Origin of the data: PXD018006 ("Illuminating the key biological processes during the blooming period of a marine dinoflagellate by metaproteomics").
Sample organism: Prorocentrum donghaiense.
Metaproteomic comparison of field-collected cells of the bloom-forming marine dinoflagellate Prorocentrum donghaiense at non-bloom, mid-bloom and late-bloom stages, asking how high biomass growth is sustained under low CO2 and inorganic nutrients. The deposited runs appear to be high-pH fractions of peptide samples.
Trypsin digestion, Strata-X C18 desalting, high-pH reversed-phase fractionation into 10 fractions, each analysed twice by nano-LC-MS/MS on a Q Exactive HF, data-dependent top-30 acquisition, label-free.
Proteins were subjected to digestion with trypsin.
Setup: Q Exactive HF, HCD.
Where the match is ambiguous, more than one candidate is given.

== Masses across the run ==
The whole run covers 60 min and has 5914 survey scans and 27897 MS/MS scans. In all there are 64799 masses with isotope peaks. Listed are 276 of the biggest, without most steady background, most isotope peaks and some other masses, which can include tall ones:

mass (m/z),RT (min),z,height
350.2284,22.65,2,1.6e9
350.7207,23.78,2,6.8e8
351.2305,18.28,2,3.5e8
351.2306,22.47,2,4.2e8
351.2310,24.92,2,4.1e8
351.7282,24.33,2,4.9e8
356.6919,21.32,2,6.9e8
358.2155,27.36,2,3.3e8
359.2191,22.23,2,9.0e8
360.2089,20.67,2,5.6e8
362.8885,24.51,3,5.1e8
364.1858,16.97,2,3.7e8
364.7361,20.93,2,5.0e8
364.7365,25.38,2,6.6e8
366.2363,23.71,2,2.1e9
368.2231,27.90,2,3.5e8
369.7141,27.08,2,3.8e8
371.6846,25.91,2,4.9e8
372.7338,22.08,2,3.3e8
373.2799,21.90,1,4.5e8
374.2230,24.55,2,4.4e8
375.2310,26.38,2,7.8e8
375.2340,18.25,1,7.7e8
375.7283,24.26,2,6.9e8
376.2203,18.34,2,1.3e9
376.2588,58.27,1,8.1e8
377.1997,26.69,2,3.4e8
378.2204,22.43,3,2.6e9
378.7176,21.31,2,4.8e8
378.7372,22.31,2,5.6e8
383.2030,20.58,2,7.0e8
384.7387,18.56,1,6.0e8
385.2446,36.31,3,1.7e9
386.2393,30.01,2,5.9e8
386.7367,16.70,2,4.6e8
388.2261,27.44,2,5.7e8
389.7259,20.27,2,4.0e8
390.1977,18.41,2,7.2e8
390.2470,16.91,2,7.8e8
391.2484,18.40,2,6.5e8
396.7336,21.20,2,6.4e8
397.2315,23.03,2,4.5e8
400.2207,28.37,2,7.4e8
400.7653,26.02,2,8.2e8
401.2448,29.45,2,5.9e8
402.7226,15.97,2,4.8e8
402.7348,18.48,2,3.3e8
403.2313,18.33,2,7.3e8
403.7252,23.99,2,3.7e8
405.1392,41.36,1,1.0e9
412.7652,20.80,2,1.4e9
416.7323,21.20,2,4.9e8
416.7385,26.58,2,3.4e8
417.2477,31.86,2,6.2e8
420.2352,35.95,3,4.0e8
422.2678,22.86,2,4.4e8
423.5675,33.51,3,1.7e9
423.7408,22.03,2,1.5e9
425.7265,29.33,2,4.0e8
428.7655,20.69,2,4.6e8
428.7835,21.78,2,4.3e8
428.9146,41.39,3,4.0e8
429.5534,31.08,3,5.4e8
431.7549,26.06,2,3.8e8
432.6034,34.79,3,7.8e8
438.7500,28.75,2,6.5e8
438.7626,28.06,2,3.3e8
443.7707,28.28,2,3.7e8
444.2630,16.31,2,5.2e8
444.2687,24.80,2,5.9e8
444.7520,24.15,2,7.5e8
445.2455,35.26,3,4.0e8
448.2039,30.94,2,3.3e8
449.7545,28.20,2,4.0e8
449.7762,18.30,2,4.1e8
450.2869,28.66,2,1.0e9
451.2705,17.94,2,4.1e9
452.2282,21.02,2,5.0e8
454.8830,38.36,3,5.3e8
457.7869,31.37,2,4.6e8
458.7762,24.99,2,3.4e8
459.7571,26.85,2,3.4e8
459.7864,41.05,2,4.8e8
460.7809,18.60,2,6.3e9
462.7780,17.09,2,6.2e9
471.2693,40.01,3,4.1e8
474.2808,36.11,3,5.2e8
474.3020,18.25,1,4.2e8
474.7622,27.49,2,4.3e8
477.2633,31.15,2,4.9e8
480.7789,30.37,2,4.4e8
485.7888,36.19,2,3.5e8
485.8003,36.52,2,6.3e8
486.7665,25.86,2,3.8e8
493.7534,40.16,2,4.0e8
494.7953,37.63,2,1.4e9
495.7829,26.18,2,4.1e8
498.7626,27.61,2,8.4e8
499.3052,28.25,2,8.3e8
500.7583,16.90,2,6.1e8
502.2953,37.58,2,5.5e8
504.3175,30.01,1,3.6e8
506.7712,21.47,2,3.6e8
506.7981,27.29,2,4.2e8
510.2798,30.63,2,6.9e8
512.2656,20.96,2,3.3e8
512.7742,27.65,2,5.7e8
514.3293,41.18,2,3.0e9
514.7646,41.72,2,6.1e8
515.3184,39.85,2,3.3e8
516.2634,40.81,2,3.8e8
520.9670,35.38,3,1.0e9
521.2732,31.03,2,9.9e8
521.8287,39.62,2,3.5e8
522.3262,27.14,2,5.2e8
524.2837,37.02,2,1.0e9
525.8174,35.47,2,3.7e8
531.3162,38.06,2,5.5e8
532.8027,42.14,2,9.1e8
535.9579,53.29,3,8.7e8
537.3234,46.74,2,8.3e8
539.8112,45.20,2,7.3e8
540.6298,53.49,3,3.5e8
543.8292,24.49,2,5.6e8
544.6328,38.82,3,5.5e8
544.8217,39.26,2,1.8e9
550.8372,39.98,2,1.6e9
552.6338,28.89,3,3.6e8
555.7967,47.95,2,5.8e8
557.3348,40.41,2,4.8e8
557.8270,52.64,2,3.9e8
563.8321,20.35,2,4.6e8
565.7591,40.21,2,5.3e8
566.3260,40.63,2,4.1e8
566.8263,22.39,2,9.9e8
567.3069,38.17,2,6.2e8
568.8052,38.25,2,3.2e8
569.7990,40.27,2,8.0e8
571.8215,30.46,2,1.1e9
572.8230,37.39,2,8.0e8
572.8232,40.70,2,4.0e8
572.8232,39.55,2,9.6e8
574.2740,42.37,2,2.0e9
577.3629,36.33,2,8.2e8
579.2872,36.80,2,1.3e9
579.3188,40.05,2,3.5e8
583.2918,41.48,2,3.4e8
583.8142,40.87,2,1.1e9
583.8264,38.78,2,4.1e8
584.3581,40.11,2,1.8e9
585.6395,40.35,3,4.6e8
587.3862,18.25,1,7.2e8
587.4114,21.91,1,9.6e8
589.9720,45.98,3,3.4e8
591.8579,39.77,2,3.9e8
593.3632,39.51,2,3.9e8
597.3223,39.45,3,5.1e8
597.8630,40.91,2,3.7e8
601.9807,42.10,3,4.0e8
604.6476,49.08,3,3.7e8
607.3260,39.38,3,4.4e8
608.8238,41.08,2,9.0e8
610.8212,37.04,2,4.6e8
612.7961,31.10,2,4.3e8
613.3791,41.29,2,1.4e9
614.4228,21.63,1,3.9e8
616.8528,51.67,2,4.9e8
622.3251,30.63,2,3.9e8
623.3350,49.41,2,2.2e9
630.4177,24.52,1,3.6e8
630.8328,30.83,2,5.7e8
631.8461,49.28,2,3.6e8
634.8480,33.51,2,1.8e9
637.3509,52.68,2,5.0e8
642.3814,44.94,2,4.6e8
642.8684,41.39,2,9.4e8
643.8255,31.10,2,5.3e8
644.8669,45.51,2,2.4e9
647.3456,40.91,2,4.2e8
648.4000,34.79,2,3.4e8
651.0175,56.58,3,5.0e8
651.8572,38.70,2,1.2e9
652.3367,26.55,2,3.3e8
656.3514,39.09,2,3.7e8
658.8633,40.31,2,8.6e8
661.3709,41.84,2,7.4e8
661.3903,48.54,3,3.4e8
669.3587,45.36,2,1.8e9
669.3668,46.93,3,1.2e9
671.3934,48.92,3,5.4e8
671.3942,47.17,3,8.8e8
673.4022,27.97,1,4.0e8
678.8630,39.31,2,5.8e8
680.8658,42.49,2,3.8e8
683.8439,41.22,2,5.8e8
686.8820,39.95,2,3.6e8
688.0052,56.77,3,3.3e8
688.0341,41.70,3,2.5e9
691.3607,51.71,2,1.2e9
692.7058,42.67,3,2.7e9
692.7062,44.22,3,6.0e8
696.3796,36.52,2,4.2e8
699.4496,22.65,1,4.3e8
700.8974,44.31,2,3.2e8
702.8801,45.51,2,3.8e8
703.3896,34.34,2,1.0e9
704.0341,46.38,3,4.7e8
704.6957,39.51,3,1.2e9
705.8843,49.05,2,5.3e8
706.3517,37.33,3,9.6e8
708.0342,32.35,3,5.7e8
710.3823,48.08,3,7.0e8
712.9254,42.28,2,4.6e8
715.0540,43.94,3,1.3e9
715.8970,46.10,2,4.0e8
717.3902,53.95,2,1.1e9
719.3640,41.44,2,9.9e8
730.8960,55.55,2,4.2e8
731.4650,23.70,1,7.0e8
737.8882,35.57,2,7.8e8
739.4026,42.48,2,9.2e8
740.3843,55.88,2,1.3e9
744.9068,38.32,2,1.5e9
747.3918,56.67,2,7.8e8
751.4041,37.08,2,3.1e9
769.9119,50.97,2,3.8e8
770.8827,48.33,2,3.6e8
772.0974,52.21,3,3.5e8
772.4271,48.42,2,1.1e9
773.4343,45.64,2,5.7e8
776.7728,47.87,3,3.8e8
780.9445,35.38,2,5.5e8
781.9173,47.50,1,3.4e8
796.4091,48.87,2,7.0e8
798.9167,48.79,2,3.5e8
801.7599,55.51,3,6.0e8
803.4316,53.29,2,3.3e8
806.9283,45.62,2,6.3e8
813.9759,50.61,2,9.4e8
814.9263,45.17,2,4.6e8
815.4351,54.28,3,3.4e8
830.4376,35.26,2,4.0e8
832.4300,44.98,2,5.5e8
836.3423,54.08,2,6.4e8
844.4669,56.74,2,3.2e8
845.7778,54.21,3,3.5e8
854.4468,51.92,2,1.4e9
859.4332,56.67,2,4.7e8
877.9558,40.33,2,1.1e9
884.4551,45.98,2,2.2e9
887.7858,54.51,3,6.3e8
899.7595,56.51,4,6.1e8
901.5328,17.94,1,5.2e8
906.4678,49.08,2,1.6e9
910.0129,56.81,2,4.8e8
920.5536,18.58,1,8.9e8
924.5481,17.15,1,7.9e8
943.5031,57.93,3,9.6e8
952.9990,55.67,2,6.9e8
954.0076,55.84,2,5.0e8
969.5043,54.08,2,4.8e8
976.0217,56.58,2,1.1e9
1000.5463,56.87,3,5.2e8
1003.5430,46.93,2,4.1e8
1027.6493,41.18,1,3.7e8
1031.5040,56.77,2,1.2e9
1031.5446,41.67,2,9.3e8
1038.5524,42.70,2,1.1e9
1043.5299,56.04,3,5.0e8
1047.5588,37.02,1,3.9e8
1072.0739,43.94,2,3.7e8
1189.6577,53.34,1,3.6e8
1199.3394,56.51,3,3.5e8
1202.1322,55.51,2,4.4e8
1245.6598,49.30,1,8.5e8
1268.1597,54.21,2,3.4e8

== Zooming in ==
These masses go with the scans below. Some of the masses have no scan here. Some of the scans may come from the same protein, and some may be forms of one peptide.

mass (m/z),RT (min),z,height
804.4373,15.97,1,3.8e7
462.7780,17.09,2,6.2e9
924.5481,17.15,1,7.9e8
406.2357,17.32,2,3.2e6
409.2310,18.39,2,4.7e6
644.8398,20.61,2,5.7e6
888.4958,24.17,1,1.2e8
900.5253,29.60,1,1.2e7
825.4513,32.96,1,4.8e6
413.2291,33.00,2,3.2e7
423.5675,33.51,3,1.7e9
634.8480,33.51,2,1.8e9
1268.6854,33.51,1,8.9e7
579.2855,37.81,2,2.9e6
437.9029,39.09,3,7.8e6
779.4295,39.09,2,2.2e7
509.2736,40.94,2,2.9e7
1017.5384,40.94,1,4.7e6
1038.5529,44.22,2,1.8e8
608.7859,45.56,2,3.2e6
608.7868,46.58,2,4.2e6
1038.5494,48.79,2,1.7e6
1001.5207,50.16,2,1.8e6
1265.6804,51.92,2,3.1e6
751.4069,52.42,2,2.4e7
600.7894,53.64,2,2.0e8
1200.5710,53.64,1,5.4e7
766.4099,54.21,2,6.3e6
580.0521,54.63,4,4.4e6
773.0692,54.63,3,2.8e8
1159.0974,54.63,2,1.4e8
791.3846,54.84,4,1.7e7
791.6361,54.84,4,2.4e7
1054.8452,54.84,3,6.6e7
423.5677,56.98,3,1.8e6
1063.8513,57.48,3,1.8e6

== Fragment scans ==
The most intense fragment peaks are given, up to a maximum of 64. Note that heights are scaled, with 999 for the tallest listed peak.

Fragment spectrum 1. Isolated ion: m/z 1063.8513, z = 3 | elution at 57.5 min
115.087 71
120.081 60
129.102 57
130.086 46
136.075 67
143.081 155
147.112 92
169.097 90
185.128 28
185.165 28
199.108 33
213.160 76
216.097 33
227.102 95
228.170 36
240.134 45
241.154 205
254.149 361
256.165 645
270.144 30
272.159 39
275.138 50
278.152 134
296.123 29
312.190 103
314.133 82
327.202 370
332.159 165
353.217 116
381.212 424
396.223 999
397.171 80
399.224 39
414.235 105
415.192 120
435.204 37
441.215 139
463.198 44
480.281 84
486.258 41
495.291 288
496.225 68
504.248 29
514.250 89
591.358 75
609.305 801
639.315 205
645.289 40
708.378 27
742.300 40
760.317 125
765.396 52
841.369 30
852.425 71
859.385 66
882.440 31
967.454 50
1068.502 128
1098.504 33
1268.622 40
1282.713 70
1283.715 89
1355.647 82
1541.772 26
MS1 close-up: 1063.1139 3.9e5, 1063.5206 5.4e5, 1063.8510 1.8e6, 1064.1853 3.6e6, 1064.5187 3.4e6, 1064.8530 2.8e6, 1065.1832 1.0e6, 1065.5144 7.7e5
Marked peaks: 147.11 (y1+) | 278.15 (y2+) | 441.22 (y3+) | 609.31 (y5+) | 708.38 (y6+) | 765.40 (y7+) | 852.43 (y8+) | 967.45 (y9+) | 1068.50 (y10+) | 1268.62 (y12+) | 1355.65 (y13+) | 143.08 (b1+) | 256.17 (b2+) | 327.20 (b3+) | 414.24 (b4+) | 129.10 (y1-H2O+) | 130.09 (y1-NH3+) | 396.22 (b4-H2O+) | 495.29 (b5-H2O+) | 115.09 (a1+) | 228.17 (a2+) | 169.10 (internal PA) | 185.13 (internal IA) | 199.11 (internal PE-CO) | 227.10 (internal PE) | 254.15 (internal GVP) | 272.16 (internal IAS) | 296.12 (internal PES-H2O) | 314.13 (internal PES) | 332.16 (internal PAY) | 463.20 (internal PAYM) | 514.25 (internal PESTV) | 645.29 (internal PESTVM) | 136.08 (immonium Y)
Interpretation: [+43.0058]-VIASVPESTVMDVYNSVSSITDSGVPAYMK [90%]
Protein: Peridinin-chlorophyll a-binding protein (PCP, A0A2U8YM09, Prorocentrum donghaiense)

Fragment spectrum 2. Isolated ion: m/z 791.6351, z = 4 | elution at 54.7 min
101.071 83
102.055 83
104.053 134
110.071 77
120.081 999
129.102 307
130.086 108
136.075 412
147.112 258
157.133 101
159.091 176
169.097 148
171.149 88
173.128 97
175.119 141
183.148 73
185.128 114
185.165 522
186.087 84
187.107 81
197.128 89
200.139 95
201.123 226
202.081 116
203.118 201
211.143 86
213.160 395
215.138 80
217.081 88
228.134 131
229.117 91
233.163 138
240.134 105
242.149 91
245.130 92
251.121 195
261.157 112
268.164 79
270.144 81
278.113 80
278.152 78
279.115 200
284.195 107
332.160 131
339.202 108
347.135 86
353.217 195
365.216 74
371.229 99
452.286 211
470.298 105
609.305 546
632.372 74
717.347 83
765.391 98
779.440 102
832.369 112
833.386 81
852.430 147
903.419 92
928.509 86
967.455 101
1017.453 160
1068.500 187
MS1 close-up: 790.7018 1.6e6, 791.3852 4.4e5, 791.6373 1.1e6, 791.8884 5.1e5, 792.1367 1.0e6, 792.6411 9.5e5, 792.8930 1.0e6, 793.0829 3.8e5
Marked peaks: 147.11 (y1+) | 278.15 (y2+) | 609.31 (y5+) | 765.39 (y7+) | 852.43 (y8+) | 967.46 (y9+) | 1068.50 (y10+) | 213.16 (b2+) | 284.20 (b3+) | 371.23 (b4+) | 470.30 (b5+) | 129.10 (y1-H2O+) | 130.09 (y1-NH3+) | 353.22 (b4-H2O+) | 452.29 (b5-H2O+) | 185.17 (a2+) | 268.16 (internal VPA) | 332.16 (internal PAY) | 102.06 (immonium E) | 104.05 (immonium M) | 136.08 (immonium Y)
Interpretation: VIASVPESTVM[+15.9949]DVYNSVSSITDSGVPAYMK with an M+1 precursor [75%] or VIASVPESTVM[+15.9949]DVYN[+0.9840]SVSSITDSGVPAYMK [5%] or VIASVP[+15.9949]ESTVMDVYNSVSSITDSGVPAYMK with an M+1 precursor [5%]
Protein: Peridinin-chlorophyll a-binding protein (PCP, A0A2U8YM09, Prorocentrum donghaiense)

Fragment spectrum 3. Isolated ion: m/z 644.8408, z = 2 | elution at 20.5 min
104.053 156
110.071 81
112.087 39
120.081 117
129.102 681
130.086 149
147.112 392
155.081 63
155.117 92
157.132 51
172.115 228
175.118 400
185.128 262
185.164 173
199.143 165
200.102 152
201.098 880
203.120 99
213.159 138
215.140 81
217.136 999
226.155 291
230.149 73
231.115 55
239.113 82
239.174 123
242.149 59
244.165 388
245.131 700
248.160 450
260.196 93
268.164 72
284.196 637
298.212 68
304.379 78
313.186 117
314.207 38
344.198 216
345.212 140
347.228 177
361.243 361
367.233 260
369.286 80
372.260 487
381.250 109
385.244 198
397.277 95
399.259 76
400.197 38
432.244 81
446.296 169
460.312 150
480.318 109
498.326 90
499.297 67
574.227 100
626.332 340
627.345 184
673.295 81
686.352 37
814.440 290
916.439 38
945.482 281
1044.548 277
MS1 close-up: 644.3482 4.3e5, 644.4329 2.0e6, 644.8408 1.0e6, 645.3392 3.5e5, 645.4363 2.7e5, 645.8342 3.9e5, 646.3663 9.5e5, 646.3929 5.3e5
Marked peaks: no assignments
Interpretation: not identified

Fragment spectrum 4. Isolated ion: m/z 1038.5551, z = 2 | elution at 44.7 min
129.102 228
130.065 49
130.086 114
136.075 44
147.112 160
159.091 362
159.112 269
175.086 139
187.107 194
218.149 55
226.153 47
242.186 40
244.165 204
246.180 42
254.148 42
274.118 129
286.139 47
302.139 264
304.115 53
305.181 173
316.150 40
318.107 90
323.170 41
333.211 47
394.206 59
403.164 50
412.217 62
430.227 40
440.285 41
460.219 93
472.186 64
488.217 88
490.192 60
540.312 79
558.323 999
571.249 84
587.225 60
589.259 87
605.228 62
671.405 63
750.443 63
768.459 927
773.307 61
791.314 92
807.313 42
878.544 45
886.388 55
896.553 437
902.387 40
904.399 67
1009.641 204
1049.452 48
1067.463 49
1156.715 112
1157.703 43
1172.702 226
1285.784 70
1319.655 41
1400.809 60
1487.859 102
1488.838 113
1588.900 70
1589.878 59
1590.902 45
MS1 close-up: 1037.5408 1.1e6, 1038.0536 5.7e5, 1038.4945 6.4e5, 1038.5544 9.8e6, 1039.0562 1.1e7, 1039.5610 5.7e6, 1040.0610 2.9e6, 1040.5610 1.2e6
Marked peaks: no assignments
Interpretation: unknown

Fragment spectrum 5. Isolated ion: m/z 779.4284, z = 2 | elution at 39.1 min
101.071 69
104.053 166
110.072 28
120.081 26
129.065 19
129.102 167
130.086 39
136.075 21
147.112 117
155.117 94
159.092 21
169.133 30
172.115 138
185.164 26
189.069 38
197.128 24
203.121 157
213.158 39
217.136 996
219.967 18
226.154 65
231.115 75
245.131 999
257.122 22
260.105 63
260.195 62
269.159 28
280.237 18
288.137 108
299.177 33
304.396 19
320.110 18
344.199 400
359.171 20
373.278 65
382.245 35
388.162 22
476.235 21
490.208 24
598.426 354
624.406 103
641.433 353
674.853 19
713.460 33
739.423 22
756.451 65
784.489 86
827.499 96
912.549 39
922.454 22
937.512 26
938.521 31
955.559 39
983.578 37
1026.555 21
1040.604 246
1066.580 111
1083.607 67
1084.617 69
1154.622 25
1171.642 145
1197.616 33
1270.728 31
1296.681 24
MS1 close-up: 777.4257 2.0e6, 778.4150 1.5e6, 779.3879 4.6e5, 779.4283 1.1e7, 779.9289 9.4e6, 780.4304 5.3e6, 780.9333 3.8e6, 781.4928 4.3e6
Marked peaks: no assignments
Interpretation: no confident match

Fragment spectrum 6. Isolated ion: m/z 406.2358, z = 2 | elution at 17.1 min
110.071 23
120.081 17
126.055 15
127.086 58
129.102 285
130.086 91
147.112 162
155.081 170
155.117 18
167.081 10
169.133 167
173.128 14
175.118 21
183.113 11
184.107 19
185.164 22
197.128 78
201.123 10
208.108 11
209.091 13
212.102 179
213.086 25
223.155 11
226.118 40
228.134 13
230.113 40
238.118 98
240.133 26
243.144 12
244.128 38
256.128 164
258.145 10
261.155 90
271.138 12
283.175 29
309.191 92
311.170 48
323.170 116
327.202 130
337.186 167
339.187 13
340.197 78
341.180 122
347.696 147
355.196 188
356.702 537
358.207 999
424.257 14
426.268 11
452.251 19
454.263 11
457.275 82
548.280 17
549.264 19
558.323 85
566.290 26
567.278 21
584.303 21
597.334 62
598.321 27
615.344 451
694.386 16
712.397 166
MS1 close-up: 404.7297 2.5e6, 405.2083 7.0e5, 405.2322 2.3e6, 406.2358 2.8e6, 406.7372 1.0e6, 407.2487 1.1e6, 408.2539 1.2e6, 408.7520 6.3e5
Marked peaks: 147.11 (y1+) | 261.16 (y2+) | 358.21 (y3+) | 457.28 (y4+) | 558.32 (y5+) | 615.34 (y6+) | 712.40 (y7+) | 356.70 (y7++) | 197.13 (b2+) | 355.20 (b4+) | 454.26 (b5+) | 129.10 (y1-H2O+) | 130.09 (y1-NH3+) | 243.14 (y2-H2O+) | 244.13 (y2-NH3+) | 340.20 (y3-H2O+) | 341.18 (y3-NH3+) | 597.33 (y6-H2O+) | 598.32 (y6-NH3+) | 694.39 (y7-H2O+) | 347.70 (y7-H2O++) | 337.19 (b4-H2O+) | 169.13 (a2+) | 327.20 (a4+) | 426.27 (a5+) | 127.09 (internal PG-CO) | 155.08 (internal PG) | 173.13 (internal TV-CO) | 183.11 (internal TV-H2O) | 184.11 (internal PN-CO) | 201.12 (internal TV) | 212.10 (internal PN) | 238.12 (internal PGT-H2O) | 240.13 (internal GTV-H2O) | 256.13 (internal PGT) | 258.15 (internal GTV) | 311.17 (internal VPN) | 452.25 (internal PGTVP) | 566.29 (internal PGTVPN)
Interpretation: VPGTVPNK [99%]
Protein: Peridinin-chlorophyll a-binding protein (PCP, A0A2U8YM09, Prorocentrum donghaiense)

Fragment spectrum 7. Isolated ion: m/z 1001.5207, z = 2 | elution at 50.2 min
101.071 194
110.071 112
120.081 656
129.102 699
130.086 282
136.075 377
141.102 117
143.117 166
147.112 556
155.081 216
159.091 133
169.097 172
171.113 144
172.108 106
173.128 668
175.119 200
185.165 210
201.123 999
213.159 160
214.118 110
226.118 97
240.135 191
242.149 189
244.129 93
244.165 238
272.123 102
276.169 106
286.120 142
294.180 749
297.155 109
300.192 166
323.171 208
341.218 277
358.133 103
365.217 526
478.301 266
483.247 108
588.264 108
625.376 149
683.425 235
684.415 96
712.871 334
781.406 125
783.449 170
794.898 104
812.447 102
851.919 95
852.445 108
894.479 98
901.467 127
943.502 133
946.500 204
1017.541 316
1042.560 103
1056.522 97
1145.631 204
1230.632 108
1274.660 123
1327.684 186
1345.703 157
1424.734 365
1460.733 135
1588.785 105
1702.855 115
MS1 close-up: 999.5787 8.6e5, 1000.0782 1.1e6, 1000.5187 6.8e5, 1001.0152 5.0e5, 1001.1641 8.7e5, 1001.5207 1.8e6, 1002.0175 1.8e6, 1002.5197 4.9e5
Marked peaks: 147.11 (y1+) | 294.18 (y2+) | 365.22 (y3+) | 478.30 (y4+) | 625.38 (y5+) | 783.45 (y7+) | 946.50 (y8+) | 1017.54 (y9+) | 1145.63 (y10+) | 1274.66 (y11+) | 1345.70 (y12+) | 1460.73 (y13+) | 1588.79 (y15+) | 794.90 (y15++) | 1702.86 (y16+) | 851.92 (y16++) | 901.47 (y17++) | 201.12 (b2+) | 300.19 (b3+) | 1056.52 (b11+) | 129.10 (y1-H2O+) | 130.09 (y1-NH3+) | 276.17 (y2-H2O+) | 1327.68 (y12-H2O+) | 173.13 (a2+) | 185.17 (internal LV-CO) | 213.16 (internal LV) | 214.12 (internal VN) | 358.13 (internal NGAD) | 120.08 (immonium F) | 136.08 (immonium Y)
Interpretation: SLVNGADAEKAYSAFLAFK [99%]
Protein: Peridinin-chlorophyll a-binding protein (PCP, A0A2U8YM09, Prorocentrum donghaiense)

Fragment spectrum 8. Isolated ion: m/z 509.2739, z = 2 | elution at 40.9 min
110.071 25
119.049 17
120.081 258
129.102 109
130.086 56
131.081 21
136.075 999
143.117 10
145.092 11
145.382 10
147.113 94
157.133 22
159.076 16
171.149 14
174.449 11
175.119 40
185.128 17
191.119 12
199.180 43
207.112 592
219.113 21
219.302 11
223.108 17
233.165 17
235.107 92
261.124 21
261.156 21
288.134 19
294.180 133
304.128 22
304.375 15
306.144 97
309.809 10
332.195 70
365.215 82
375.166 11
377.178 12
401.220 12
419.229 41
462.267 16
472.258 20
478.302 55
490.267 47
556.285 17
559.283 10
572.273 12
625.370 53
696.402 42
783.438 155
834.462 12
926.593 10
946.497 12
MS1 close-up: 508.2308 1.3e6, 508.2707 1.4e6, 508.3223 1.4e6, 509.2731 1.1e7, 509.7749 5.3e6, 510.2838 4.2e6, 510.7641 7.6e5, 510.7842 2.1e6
Relative to scan 7, the neutral mass is about 984.49 Da lighter. Recurring here: that scan's y1+, y2+, y3+, y4+, y5+, y7+ and y8+.
Marked peaks: 147.11 (y1+) | 294.18 (y2+) | 365.22 (y3+) | 478.30 (y4+) | 625.37 (y5+) | 696.40 (y6+) | 783.44 (y7+) | 946.50 (y8+) | 235.11 (b2+) | 129.10 (y1-H2O+) | 130.09 (y1-NH3+) | 304.13 (b3-H2O+) | 375.17 (b4-H2O+) | 207.11 (a2+) | 131.08 (internal SA-CO) | 157.13 (internal LA-CO) | 159.08 (internal SA) | 185.13 (internal LA) | 191.12 (internal AF-CO) | 219.11 (internal AF) | 233.17 (internal FL-CO) | 261.16 (internal FL) | 288.13 (internal SAF-H2O) | 306.14 (internal SAF) | 332.20 (internal AFL) | 419.23 (internal SAFL) | 120.08 (immonium F) | 136.08 (immonium Y)
Interpretation: AYSAFLAFK [99%]
Protein: Peridinin-chlorophyll a-binding protein (PCP, A0A2U8YM09, Prorocentrum donghaiense)

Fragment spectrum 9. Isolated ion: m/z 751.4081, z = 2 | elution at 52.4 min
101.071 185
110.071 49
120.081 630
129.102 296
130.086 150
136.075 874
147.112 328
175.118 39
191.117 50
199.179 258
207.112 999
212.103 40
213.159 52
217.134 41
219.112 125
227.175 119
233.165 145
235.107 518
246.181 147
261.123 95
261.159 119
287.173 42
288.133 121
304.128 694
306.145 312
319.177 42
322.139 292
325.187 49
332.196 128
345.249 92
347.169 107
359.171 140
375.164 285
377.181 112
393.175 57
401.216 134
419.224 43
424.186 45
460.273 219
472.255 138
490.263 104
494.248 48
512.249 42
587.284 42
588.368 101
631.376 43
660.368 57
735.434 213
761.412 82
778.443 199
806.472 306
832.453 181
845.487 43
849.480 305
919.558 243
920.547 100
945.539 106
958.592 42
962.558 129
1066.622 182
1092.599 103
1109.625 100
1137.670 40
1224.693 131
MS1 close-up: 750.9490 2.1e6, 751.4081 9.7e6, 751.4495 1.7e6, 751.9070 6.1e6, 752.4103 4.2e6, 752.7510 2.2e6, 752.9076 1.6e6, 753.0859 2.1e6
Against scan 8, the neutral mass is about 484.27 Da heavier. Recurring here: scan 8's b2+ and y1+. Shifted by that mass: that scan's y2+ to 778.44 (y6+ here), y3+ to 849.48 (y7+ here), y4+ to 962.56 (y8+ here), y5+ to 1109.63 (y9+ here).
Marked peaks: 147.11 (y1+) | 246.18 (y2+) | 345.25 (y3+) | 460.27 (y4+) | 631.38 (y5+) | 778.44 (y6+) | 849.48 (y7+) | 962.56 (y8+) | 1109.63 (y9+) | 235.11 (b2+) | 322.14 (b3+) | 393.18 (b4+) | 129.10 (y1-H2O+) | 130.09 (y1-NH3+) | 761.41 (y6-NH3+) | 832.45 (y7-NH3+) | 945.54 (y8-NH3+) | 1092.60 (y9-NH3+) | 304.13 (b3-H2O+) | 375.16 (b4-H2O+) | 207.11 (a2+) | 191.12 (internal AF-CO) | 219.11 (internal AF) | 233.17 (internal FL-CO) | 261.16 (internal FL) | 288.13 (internal SAF-H2O) | 306.15 (internal SAF) | 319.18 (internal FK[+43.0058]) | 332.20 (internal AFL) | 120.08 (immonium F) | 136.08 (immonium Y)
Interpretation: AYSAFLAFK[+43.0058]DVVK [90%]
Protein: Peridinin-chlorophyll a-binding protein (PCP, A0A2U8YM09, Prorocentrum donghaiense)

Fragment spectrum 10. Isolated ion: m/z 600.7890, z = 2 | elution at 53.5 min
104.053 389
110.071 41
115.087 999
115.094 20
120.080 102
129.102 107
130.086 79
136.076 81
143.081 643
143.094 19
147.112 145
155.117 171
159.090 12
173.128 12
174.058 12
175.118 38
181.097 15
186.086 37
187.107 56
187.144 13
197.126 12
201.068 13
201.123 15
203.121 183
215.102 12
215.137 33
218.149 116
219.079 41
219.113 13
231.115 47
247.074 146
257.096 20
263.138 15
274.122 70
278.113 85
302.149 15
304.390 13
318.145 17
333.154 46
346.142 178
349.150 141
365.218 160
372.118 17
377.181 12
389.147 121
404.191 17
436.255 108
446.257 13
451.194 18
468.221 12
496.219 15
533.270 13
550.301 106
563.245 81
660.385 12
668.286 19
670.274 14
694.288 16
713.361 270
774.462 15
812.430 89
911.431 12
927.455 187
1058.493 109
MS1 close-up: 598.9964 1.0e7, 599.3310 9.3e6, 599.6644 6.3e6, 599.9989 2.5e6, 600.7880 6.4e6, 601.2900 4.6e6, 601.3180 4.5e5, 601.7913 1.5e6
Marked peaks: 147.11 (y1+) | 218.15 (y2+) | 365.22 (y3+) | 436.26 (y4+) | 550.30 (y5+) | 713.36 (y6+) | 812.43 (y7+) | 927.46 (y8+) | 1058.49 (y9+) | 143.08 (b1+) | 274.12 (b2+) | 389.15 (b3+) | 129.10 (y1-H2O+) | 130.09 (y1-NH3+) | 201.12 (y2-NH3+) | 533.27 (y5-NH3+) | 115.09 (a1+) | 186.09 (internal NA) | 187.11 (internal DV-CO) | 215.10 (internal DV) | 219.08 (internal MD-CO) | 219.11 (internal AF) | 247.07 (internal MD) | 263.14 (internal VY) | 278.11 (internal YN) | 333.15 (internal NAF) | 346.14 (internal MDV) | 349.15 (internal YNA) | 377.18 (internal VYN) | 404.19 (internal NAFA) | 496.22 (internal YNAF) | 104.05 (immonium M) | 120.08 (immonium F) | 136.08 (immonium Y)
Interpretation: [+43.0058]-VMDVYNAFAK [85%]
Protein: Peridinin-chlorophyll a-binding protein (PCP, A0A2U8YM09, Prorocentrum donghaiense)

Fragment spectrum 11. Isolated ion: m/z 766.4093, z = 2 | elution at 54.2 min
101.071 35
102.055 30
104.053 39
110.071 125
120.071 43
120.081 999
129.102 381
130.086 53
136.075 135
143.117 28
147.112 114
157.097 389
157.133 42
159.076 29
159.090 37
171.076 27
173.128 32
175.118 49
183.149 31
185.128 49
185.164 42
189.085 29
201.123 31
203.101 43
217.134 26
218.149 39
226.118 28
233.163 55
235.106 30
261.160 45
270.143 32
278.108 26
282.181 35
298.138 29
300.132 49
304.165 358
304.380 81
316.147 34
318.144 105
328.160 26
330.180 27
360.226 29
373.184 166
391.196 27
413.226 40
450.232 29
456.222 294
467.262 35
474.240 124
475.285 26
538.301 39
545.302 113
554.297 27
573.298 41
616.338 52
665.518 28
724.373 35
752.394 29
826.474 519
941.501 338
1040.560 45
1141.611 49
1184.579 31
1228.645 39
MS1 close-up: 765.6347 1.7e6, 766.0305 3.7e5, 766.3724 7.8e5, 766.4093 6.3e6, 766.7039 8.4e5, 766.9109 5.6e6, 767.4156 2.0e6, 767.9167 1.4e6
Marked peaks: 147.11 (y1+) | 218.15 (y2+) | 360.23 (y4+) | 545.30 (y6+) | 616.34 (y7+) | 826.47 (y9+) | 941.50 (y10+) | 1040.56 (y11+) | 1141.61 (y12+) | 1228.65 (y13+) | 157.10 (b1+) | 304.17 (b2+) | 391.20 (b3+) | 130.09 (y1-NH3+) | 201.12 (y2-NH3+) | 373.18 (b3-H2O+) | 573.30 (b5-H2O+) | 129.10 (a1+) | 157.13 (internal LA-CO) | 171.08 (internal ST-H2O) | 185.13 (internal LA) | 189.09 (internal ST) | 235.11 (internal FS) | 282.18 (internal PLA) | 298.14 (internal TVD-H2O) | 316.15 (internal TVD) | 328.16 (internal AANA) | 467.26 (internal PLAAN) | 120.08 (immonium F)
Interpretation: [+43.0058]-LFSTVDPLAANAAAK [90%]
Protein: Peridinin-chlorophyll a-binding protein (PCP, A0A2U8YM09, Prorocentrum donghaiense)

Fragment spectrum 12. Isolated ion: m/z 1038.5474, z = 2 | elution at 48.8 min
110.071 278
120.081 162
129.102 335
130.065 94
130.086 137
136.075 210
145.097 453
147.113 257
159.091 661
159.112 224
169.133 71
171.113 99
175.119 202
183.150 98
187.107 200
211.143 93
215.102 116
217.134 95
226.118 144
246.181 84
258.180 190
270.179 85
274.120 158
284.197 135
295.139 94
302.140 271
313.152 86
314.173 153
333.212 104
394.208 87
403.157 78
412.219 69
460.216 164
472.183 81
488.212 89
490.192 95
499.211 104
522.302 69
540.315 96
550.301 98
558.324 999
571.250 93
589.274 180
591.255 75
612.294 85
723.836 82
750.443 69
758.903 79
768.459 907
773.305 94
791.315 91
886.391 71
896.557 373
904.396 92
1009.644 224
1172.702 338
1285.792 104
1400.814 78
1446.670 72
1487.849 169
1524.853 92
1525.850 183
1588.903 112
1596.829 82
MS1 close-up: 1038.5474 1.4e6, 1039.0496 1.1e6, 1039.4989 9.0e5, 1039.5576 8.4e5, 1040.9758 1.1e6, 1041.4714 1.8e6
Marked peaks: no assignments
Interpretation: no confident match

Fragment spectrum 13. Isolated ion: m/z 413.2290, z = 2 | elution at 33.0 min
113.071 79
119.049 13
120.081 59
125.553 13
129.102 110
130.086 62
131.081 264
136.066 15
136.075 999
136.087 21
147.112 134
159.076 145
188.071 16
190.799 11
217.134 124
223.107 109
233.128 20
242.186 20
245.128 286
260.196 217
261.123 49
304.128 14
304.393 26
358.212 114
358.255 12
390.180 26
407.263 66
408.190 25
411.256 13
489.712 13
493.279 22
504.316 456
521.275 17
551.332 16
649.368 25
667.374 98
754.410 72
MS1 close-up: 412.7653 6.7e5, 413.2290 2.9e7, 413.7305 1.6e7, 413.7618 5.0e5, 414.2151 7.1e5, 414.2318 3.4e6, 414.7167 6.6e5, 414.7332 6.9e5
Marked peaks: 147.11 (y1+) | 260.20 (y2+) | 407.26 (y3+) | 504.32 (y4+) | 667.37 (y5+) | 754.41 (y6+) | 159.08 (b2+) | 129.10 (y1-H2O+) | 130.09 (y1-NH3+) | 242.19 (y2-H2O+) | 304.13 (b3-H2O+) | 131.08 (a2+) | 217.13 (internal PF-CO) | 233.13 (internal YP-CO) | 245.13 (internal PF) | 261.12 (internal YP) | 358.21 (internal PFL) | 408.19 (internal YPF) | 521.28 (internal YPFL) | 120.08 (immonium F) | 136.08 (immonium Y)
Interpretation: ASYPFLK [99%]
Protein: Peridinin-chlorophyll a-binding protein (PCP, A0A2U8YM09, Prorocentrum donghaiense)

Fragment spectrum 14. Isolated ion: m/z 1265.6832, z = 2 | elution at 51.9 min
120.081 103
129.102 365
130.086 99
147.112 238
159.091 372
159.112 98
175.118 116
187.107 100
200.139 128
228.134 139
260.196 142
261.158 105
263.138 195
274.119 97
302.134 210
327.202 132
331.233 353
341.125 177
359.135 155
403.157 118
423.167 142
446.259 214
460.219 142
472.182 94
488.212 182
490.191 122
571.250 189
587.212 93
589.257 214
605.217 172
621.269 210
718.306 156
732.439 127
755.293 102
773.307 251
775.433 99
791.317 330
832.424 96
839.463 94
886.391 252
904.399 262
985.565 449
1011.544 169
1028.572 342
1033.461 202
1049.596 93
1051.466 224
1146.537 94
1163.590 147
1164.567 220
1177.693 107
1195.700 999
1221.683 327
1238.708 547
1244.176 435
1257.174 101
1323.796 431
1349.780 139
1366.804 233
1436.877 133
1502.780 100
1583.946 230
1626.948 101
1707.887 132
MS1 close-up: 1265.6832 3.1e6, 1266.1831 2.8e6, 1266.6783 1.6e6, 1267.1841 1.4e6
Marked peaks: no assignments
Interpretation: unassigned

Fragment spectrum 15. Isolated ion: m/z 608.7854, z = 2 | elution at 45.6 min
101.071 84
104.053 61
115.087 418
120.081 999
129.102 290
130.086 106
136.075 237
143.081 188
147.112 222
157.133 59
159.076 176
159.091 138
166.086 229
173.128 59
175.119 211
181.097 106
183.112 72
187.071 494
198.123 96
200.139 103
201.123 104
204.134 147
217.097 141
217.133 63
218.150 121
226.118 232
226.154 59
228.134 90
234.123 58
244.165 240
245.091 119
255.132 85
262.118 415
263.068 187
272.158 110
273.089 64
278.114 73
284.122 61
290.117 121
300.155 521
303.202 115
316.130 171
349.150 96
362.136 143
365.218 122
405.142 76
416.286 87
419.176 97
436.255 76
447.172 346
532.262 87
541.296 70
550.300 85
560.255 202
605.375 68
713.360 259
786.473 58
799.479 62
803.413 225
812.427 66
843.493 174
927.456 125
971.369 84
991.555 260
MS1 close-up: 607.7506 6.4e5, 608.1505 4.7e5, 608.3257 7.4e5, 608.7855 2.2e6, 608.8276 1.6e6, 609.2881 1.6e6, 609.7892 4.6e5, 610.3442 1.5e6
Against scan 10, the neutral mass is about 15.99 Da heavier. Recurring here: scan 10's y1+, y2+, y3+, y4+, y5+, y6+, y7+ and y8+. Shifted by that mass: that scan's b2+ to 290.12, b3+ to 405.14.
Marked peaks: 147.11 (y1+) | 218.15 (y2+) | 365.22 (y3+) | 436.26 (y4+) | 550.30 (y5+) | 713.36 (y6+) | 812.43 (y7+) | 927.46 (y8+) | 143.08 (b1+) | 290.12 (b2+) | 405.14 (b3+) | 129.10 (y1-H2O+) | 130.09 (y1-NH3+) | 200.14 (y2-H2O+) | 201.12 (y2-NH3+) | 226.12 (b2-CH4SO+) | 115.09 (a1+) | 349.15 (internal YNA) | 362.14 (internal M[+15.9949]DV) | 104.05 (immonium M) | 120.08 (immonium F) | 136.08 (immonium Y)
Interpretation: [+43.0058]-VM[+15.9949]DVYNAFAK [85%]
Protein: Peridinin-chlorophyll a-binding protein (PCP, A0A2U8YM09, Prorocentrum donghaiense)

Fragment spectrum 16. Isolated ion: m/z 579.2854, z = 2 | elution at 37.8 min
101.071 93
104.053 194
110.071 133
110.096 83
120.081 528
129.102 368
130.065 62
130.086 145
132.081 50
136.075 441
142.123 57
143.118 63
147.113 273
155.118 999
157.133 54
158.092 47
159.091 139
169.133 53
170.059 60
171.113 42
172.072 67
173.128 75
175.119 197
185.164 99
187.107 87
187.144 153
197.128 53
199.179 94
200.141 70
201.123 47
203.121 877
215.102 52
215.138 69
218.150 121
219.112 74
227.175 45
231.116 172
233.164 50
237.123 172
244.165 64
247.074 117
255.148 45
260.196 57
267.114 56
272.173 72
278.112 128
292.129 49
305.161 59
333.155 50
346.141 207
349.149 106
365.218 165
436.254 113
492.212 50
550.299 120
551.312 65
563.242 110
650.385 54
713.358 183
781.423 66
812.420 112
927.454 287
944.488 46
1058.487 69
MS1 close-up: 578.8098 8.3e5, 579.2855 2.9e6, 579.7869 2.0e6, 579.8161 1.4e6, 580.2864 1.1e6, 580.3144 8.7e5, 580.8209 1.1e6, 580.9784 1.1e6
Against scan 10, this peptide measures about 43.01 Da lighter. Shared peaks include that scan's y2+, y3+, y4+, y5+, y6+, y7+, y8+ and y9+. Shifted by that mass: that scan's b2+ to 231.12, b3+ to 346.14.
Marked peaks: 147.11 (y1+) | 218.15 (y2+) | 365.22 (y3+) | 436.25 (y4+) | 550.30 (y5+) | 713.36 (y6+) | 812.42 (y7+) | 927.45 (y8+) | 1058.49 (y9+) | 231.12 (b2+) | 346.14 (b3+) | 129.10 (y1-H2O+) | 130.09 (y1-NH3+) | 200.14 (y2-H2O+) | 201.12 (y2-NH3+) | 203.12 (a2+) | 187.11 (internal DV-CO) | 215.10 (internal DV) | 219.11 (internal AF) | 247.07 (internal MD) | 278.11 (internal YN) | 333.16 (internal NAF) | 349.15 (internal YNA) | 104.05 (immonium M) | 120.08 (immonium F) | 136.08 (immonium Y)
Interpretation: VMDVYNAFAK [99%]
Protein: Peridinin-chlorophyll a-binding protein (PCP, A0A2U8YM09, Prorocentrum donghaiense)

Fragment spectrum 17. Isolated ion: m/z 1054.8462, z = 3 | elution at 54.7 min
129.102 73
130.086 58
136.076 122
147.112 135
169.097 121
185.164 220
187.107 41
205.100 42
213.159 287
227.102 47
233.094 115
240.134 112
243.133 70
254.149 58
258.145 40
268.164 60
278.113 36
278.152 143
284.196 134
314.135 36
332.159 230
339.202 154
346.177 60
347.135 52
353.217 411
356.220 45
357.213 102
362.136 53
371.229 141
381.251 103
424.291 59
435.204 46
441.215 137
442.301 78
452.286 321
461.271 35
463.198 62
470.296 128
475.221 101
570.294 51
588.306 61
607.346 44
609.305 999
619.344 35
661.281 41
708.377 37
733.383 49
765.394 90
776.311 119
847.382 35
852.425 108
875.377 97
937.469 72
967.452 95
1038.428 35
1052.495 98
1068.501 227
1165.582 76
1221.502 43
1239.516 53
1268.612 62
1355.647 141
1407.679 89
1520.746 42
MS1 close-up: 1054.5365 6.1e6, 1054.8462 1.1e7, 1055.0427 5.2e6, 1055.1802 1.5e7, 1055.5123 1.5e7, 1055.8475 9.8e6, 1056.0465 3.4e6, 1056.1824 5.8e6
Relative to scan 1, this peptide measures about 27.02 Da lighter. Shared peaks include that scan's y5+, y6+, y7+, y8+, y9+, y10+, y12+ and y13+.
Marked peaks: 147.11 (y1+) | 278.15 (y2+) | 441.22 (y3+) | 609.31 (y5+) | 708.38 (y6+) | 765.39 (y7+) | 852.43 (y8+) | 967.45 (y9+) | 1068.50 (y10+) | 1268.61 (y12+) | 1355.65 (y13+) | 213.16 (b2+) | 284.20 (b3+) | 371.23 (b4+) | 470.30 (b5+) | 129.10 (y1-H2O+) | 130.09 (y1-NH3+) | 346.18 (y6-NH3++) | 475.22 (y9-H2O++) | 353.22 (b4-H2O+) | 452.29 (b5-H2O+) | 185.16 (a2+) | 442.30 (a5+) | 169.10 (internal PA) | 187.11 (internal SV) | 227.10 (internal PE) | 240.13 (internal ASV-H2O) | 254.15 (internal GVP) | 258.15 (internal ASV) | 268.16 (internal VPA) | 278.11 (internal YN) | 314.14 (internal PES) | 332.16 (internal PAY) | 362.14 (internal VM[+15.9949]D) | 463.20 (internal PAYM) | 661.28 (internal PESTVM[+15.9949]) | 136.08 (immonium Y)
Interpretation: VIASVPESTVM[+15.9949]DVYNSVSSITDSGVPAYMK [99%]
Protein: Peridinin-chlorophyll a-binding protein (PCP, A0A2U8YM09, Prorocentrum donghaiense)

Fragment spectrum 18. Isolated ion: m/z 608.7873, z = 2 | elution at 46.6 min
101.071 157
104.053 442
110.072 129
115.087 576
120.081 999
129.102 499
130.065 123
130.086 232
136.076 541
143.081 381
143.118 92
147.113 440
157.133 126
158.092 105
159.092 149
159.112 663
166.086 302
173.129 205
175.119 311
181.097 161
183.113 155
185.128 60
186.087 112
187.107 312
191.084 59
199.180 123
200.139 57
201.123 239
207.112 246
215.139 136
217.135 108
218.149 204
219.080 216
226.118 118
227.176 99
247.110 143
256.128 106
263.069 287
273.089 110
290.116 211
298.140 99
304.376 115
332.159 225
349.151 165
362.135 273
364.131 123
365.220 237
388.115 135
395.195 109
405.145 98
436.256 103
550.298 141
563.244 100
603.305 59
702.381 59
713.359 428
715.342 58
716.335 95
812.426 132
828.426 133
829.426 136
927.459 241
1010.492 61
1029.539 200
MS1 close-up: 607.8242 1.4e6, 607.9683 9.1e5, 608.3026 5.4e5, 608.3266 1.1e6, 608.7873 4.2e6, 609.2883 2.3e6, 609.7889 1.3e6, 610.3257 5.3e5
The same precursor as scan 15. Shared peaks include that scan's y1+, y2+, y3+, y4+, y5+, y6+, y7+ and y8+.
Marked peaks: 147.11 (y1+) | 218.15 (y2+) | 365.22 (y3+) | 436.26 (y4+) | 550.30 (y5+) | 713.36 (y6+) | 812.43 (y7+) | 927.46 (y8+) | 143.08 (b1+) | 290.12 (b2+) | 405.15 (b3+) | 129.10 (y1-H2O+) | 130.09 (y1-NH3+) | 200.14 (y2-H2O+) | 201.12 (y2-NH3+) | 1010.49 (y9-CH4SO+) | 226.12 (b2-CH4SO+) | 115.09 (a1+) | 158.09 (internal NA-CO) | 186.09 (internal NA) | 263.07 (internal M[+15.9949]D) | 349.15 (internal YNA) | 362.14 (internal M[+15.9949]DV) | 104.05 (immonium M) | 120.08 (immonium F) | 136.08 (immonium Y)
Interpretation: [+43.0058]-VM[+15.9949]DVYNAFAK [85%]
Protein: Peridinin-chlorophyll a-binding protein (PCP, A0A2U8YM09, Prorocentrum donghaiense)

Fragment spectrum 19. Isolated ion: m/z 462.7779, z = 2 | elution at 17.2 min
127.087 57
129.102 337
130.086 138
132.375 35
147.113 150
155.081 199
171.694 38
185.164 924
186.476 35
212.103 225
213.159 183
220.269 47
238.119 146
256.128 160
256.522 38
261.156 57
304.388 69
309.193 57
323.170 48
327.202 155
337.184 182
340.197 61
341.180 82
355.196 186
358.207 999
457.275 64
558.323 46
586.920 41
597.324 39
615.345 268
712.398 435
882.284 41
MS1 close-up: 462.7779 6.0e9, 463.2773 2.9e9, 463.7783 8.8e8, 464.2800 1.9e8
Against scan 6, this peptide measures about 113.08 Da heavier. The peaks in common include that scan's y1+, y2+, y3+, y4+, y5+, y6+ and y7+.
Marked peaks: 147.11 (y1+) | 261.16 (y2+) | 358.21 (y3+) | 457.28 (y4+) | 558.32 (y5+) | 615.35 (y6+) | 712.40 (y7+) | 213.16 (b2+) | 129.10 (y1-H2O+) | 130.09 (y1-NH3+) | 340.20 (y3-H2O+) | 341.18 (y3-NH3+) | 185.16 (a2+) | 127.09 (internal PG-CO) | 155.08 (internal PG) | 212.10 (internal PN) | 238.12 (internal PGT-H2O) | 256.13 (internal PGT) | 355.20 (internal VPGT)
Interpretation: IVPGTVPNK [99%]
Protein: Peridinin-chlorophyll a-binding protein (PCP, A0A2U8YM09, Prorocentrum donghaiense)

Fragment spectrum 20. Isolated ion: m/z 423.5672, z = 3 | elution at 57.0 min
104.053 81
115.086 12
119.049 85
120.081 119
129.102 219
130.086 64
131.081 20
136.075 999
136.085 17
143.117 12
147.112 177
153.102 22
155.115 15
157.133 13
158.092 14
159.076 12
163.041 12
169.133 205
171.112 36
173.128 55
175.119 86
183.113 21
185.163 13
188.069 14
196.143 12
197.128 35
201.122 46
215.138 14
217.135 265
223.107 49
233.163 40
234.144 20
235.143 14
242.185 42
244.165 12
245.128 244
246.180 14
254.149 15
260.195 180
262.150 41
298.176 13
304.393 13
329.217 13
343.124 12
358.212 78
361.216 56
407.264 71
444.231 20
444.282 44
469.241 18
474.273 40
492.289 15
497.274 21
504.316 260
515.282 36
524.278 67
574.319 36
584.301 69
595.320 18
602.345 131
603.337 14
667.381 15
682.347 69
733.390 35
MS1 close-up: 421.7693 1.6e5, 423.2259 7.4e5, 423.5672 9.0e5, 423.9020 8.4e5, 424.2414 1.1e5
Against scan 13, the neutral mass is about 443.24 Da heavier. Shared peaks include scan 13's y1+, y2+, y3+, y4+ and y5+.
Marked peaks: 147.11 (y1+) | 260.20 (y2+) | 407.26 (y3+) | 504.32 (y4+) | 667.38 (y5+) | 242.19 (b2+) | 329.22 (b3+) | 515.28 (b5+) | 129.10 (y1-H2O+) | 130.09 (y1-NH3+) | 497.27 (b5-H2O+) | 584.30 (b6-H2O+) | 131.08 (internal AS-CO) | 159.08 (internal AS) | 173.13 (internal LS-CO) | 183.11 (internal LS-H2O) | 201.12 (internal LS) | 217.14 (internal PF-CO) | 245.13 (internal PF) | 358.21 (internal PFL) | 120.08 (immonium F) | 136.08 (immonium Y)
Interpretation: KLSDASYPFLK [99%]
Protein: Peridinin-chlorophyll a-binding protein (PCP, A0A2U8YM09, Prorocentrum donghaiense)

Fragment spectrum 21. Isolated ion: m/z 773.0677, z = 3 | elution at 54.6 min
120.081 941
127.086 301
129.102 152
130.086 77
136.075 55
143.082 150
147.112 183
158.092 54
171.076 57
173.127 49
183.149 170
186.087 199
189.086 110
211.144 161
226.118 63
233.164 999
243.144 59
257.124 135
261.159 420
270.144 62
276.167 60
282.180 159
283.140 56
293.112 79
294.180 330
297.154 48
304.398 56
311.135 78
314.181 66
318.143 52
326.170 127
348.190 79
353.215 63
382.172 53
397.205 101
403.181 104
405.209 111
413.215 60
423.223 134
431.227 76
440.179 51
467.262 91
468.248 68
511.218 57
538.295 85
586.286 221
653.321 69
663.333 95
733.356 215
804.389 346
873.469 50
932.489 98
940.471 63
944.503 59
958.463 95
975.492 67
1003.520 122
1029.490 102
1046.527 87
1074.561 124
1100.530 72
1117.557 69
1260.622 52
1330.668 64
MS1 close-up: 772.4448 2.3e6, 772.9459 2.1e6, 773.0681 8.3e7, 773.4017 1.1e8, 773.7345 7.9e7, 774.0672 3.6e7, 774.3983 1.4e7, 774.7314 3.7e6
Marked peaks: 147.11 (y1+) | 294.18 (y2+) | 423.22 (y3+) | 586.29 (y4+) | 733.36 (y5+) | 804.39 (y6+) | 975.49 (y7+) | 1046.53 (y8+) | 1117.56 (y9+) | 261.16 (b2+) | 348.19 (b3+) | 663.33 (b6+) | 873.47 (b8+) | 944.50 (b9+) | 129.10 (y1-H2O+) | 130.09 (y1-NH3+) | 405.21 (y3-H2O+) | 958.46 (y7-NH3+) | 1100.53 (y9-NH3+) | 431.23 (b4-H2O+) | 233.16 (a2+) | 143.08 (internal AA) | 158.09 (internal AN-CO) | 171.08 (internal ST-H2O) | 183.15 (internal PL-CO) | 186.09 (internal AN) | 189.09 (internal ST) | 211.14 (internal PL) | 243.14 (internal AK[+43.0058]) | 257.12 (internal AAN) | 282.18 (internal PLA) | 293.11 (internal YE) | 311.14 (internal FY) | 314.18 (internal AAK[+43.0058]) | 326.17 (internal DPL) | 353.22 (internal PLAA) | 397.21 (internal DPLA) | 403.18 (internal STVD) | 440.18 (internal FYE) | 467.26 (internal PLAAN) | 511.22 (internal AFYE) | 538.30 (internal PLAANA) | 120.08 (immonium F) | 136.08 (immonium Y)
Interpretation: LFSTVDPLAANAAAK[+43.0058]AFYEFK [90%]
Protein: Peridinin-chlorophyll a-binding protein (PCP, A0A2U8YM09, Prorocentrum donghaiense)

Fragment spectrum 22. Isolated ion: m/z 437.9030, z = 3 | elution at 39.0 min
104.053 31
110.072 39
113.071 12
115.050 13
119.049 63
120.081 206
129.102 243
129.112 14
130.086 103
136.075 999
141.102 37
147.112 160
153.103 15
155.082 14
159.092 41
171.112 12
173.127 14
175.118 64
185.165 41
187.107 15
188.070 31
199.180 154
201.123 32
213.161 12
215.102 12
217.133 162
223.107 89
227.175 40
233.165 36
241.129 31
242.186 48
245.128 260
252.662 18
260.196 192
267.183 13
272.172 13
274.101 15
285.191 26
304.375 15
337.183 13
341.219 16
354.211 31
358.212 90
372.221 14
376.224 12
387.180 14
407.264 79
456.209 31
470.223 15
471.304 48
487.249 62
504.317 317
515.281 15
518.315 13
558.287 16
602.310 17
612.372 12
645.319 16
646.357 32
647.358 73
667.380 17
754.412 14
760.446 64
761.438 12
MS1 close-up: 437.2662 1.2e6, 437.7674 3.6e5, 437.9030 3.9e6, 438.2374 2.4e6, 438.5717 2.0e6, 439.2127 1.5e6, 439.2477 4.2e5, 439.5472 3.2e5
Compared with scan 20, the neutral mass is about 43.01 Da heavier. The peaks in common include that scan's y1+, y2+, y3+, y4+ and y5+. Moved by the same mass: scan 20's b2+ to 285.19, b3+ to 372.22, b5+ to 558.29.
Marked peaks: 147.11 (y1+) | 260.20 (y2+) | 407.26 (y3+) | 504.32 (y4+) | 252.66 (y4++) | 667.38 (y5+) | 754.41 (y6+) | 285.19 (b2+) | 372.22 (b3+) | 487.25 (b4+) | 558.29 (b5+) | 645.32 (b6+) | 129.10 (y1-H2O+) | 130.09 (y1-NH3+) | 242.19 (y2-H2O+) | 267.18 (b2-H2O+) | 354.21 (b3-H2O+) | 470.22 (b4-NH3+) | 173.13 (internal LS-CO) | 201.12 (internal LS) | 217.13 (internal PF-CO) | 245.13 (internal PF) | 274.10 (internal SDA) | 358.21 (internal PFL) | 120.08 (immonium F) | 136.08 (immonium Y)
Interpretation: [+43.0058]-KLSDASYPFLK [75%] or K[+43.0058]LSDASYPFLK [10%]
Protein: Peridinin-chlorophyll a-binding protein (PCP, A0A2U8YM09, Prorocentrum donghaiense)

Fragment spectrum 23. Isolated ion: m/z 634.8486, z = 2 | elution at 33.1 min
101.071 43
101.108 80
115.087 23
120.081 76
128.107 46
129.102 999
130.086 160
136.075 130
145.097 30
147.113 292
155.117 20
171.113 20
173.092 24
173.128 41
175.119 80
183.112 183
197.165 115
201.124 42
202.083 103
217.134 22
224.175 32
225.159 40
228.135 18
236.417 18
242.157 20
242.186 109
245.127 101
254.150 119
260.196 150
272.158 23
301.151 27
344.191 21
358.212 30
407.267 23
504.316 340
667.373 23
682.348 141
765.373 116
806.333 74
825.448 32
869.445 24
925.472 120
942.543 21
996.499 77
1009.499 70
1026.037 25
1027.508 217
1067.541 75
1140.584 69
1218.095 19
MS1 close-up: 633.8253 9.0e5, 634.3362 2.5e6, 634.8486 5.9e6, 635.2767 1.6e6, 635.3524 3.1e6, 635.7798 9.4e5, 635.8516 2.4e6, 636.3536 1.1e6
The same neutral mass as scan 20, at another charge, but 24 min earlier. The peaks in common include that scan's b2+, y1+, y2+, y3+, y4+ and y5+.
Marked peaks: 147.11 (y1+) | 260.20 (y2+) | 407.27 (y3+) | 504.32 (y4+) | 667.37 (y5+) | 825.45 (y7+) | 1027.51 (y9+) | 1140.58 (y10+) | 242.19 (b2+) | 765.37 (b7+) | 1009.50 (b9+) | 129.10 (y1-H2O+) | 130.09 (y1-NH3+) | 224.18 (b2-H2O+) | 225.16 (b2-NH3+) | 101.11 (a1+) | 173.13 (internal LS-CO) | 183.11 (internal LS-H2O) | 201.12 (internal LS) | 217.13 (internal PF-CO) | 245.13 (internal PF) | 358.21 (internal PFL) | 120.08 (immonium F) | 136.08 (immonium Y)
Interpretation: KLSDASYPFLK [99%]
Protein: Peridinin-chlorophyll a-binding protein (PCP, A0A2U8YM09, Prorocentrum donghaiense)

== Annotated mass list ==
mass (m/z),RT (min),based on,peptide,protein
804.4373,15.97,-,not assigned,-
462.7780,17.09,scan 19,IVPGTVPNK,PCP
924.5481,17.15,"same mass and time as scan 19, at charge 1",IVPGTVPNK,PCP
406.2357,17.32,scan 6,VPGTVPNK,PCP
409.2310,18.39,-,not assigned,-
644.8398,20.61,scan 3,not assigned,-
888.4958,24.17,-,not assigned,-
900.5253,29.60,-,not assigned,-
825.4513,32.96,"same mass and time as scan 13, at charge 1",ASYPFLK,PCP
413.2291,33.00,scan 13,ASYPFLK,PCP
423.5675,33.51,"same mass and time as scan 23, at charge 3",KLSDASYPFLK,PCP
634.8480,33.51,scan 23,KLSDASYPFLK,PCP
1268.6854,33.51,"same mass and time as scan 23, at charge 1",KLSDASYPFLK,PCP
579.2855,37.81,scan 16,VMDVYNAFAK,PCP
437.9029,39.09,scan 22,[+43.0058]-KLSDASYPFLK (site uncertain),PCP
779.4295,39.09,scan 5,not assigned,-
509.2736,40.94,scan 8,AYSAFLAFK,PCP
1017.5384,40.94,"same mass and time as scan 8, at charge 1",AYSAFLAFK,PCP
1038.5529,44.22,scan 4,not assigned,-
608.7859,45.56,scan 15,[+43.0058]-VM[+15.9949]DVYNAFAK,PCP
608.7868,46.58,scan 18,[+43.0058]-VM[+15.9949]DVYNAFAK,PCP
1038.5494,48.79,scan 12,not assigned,-
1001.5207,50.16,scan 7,SLVNGADAEKAYSAFLAFK,PCP
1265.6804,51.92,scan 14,not assigned,-
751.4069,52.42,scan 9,AYSAFLAFK[+43.0058]DVVK,PCP
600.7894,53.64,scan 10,[+43.0058]-VMDVYNAFAK,PCP
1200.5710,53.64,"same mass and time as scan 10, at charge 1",[+43.0058]-VMDVYNAFAK,PCP
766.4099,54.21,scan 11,[+43.0058]-LFSTVDPLAANAAAK,PCP
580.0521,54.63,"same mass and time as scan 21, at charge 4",LFSTVDPLAANAAAK[+43.0058]AFYEFK,PCP
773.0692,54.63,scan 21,LFSTVDPLAANAAAK[+43.0058]AFYEFK,PCP
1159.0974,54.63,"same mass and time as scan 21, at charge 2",LFSTVDPLAANAAAK[+43.0058]AFYEFK,PCP
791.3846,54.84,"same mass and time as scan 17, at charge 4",VIASVPESTVM[+15.9949]DVYNSVSSITDSGVPAYMK,PCP
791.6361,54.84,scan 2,VIASVPESTVM[+15.9949]DVYNSVSSITDSGVPAYMK with an M+1 precursor (modification uncertain),PCP
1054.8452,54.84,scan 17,VIASVPESTVM[+15.9949]DVYNSVSSITDSGVPAYMK,PCP
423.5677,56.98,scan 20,KLSDASYPFLK,PCP
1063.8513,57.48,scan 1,[+43.0058]-VIASVPESTVMDVYNSVSSITDSGVPAYMK,PCP

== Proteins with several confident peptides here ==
- Scans 1, 2, 6, 7, 8, 9, 10, 11, 13, 15, 16, 17, 18, 19, 20, 21, 22 and 23: 11 peptides of Peridinin-chlorophyll a-binding protein (PCP, A0A2U8YM09, Prorocentrum donghaiense). These scans cover residues 148-200, 225-235 and 319-358 of its 365 residues.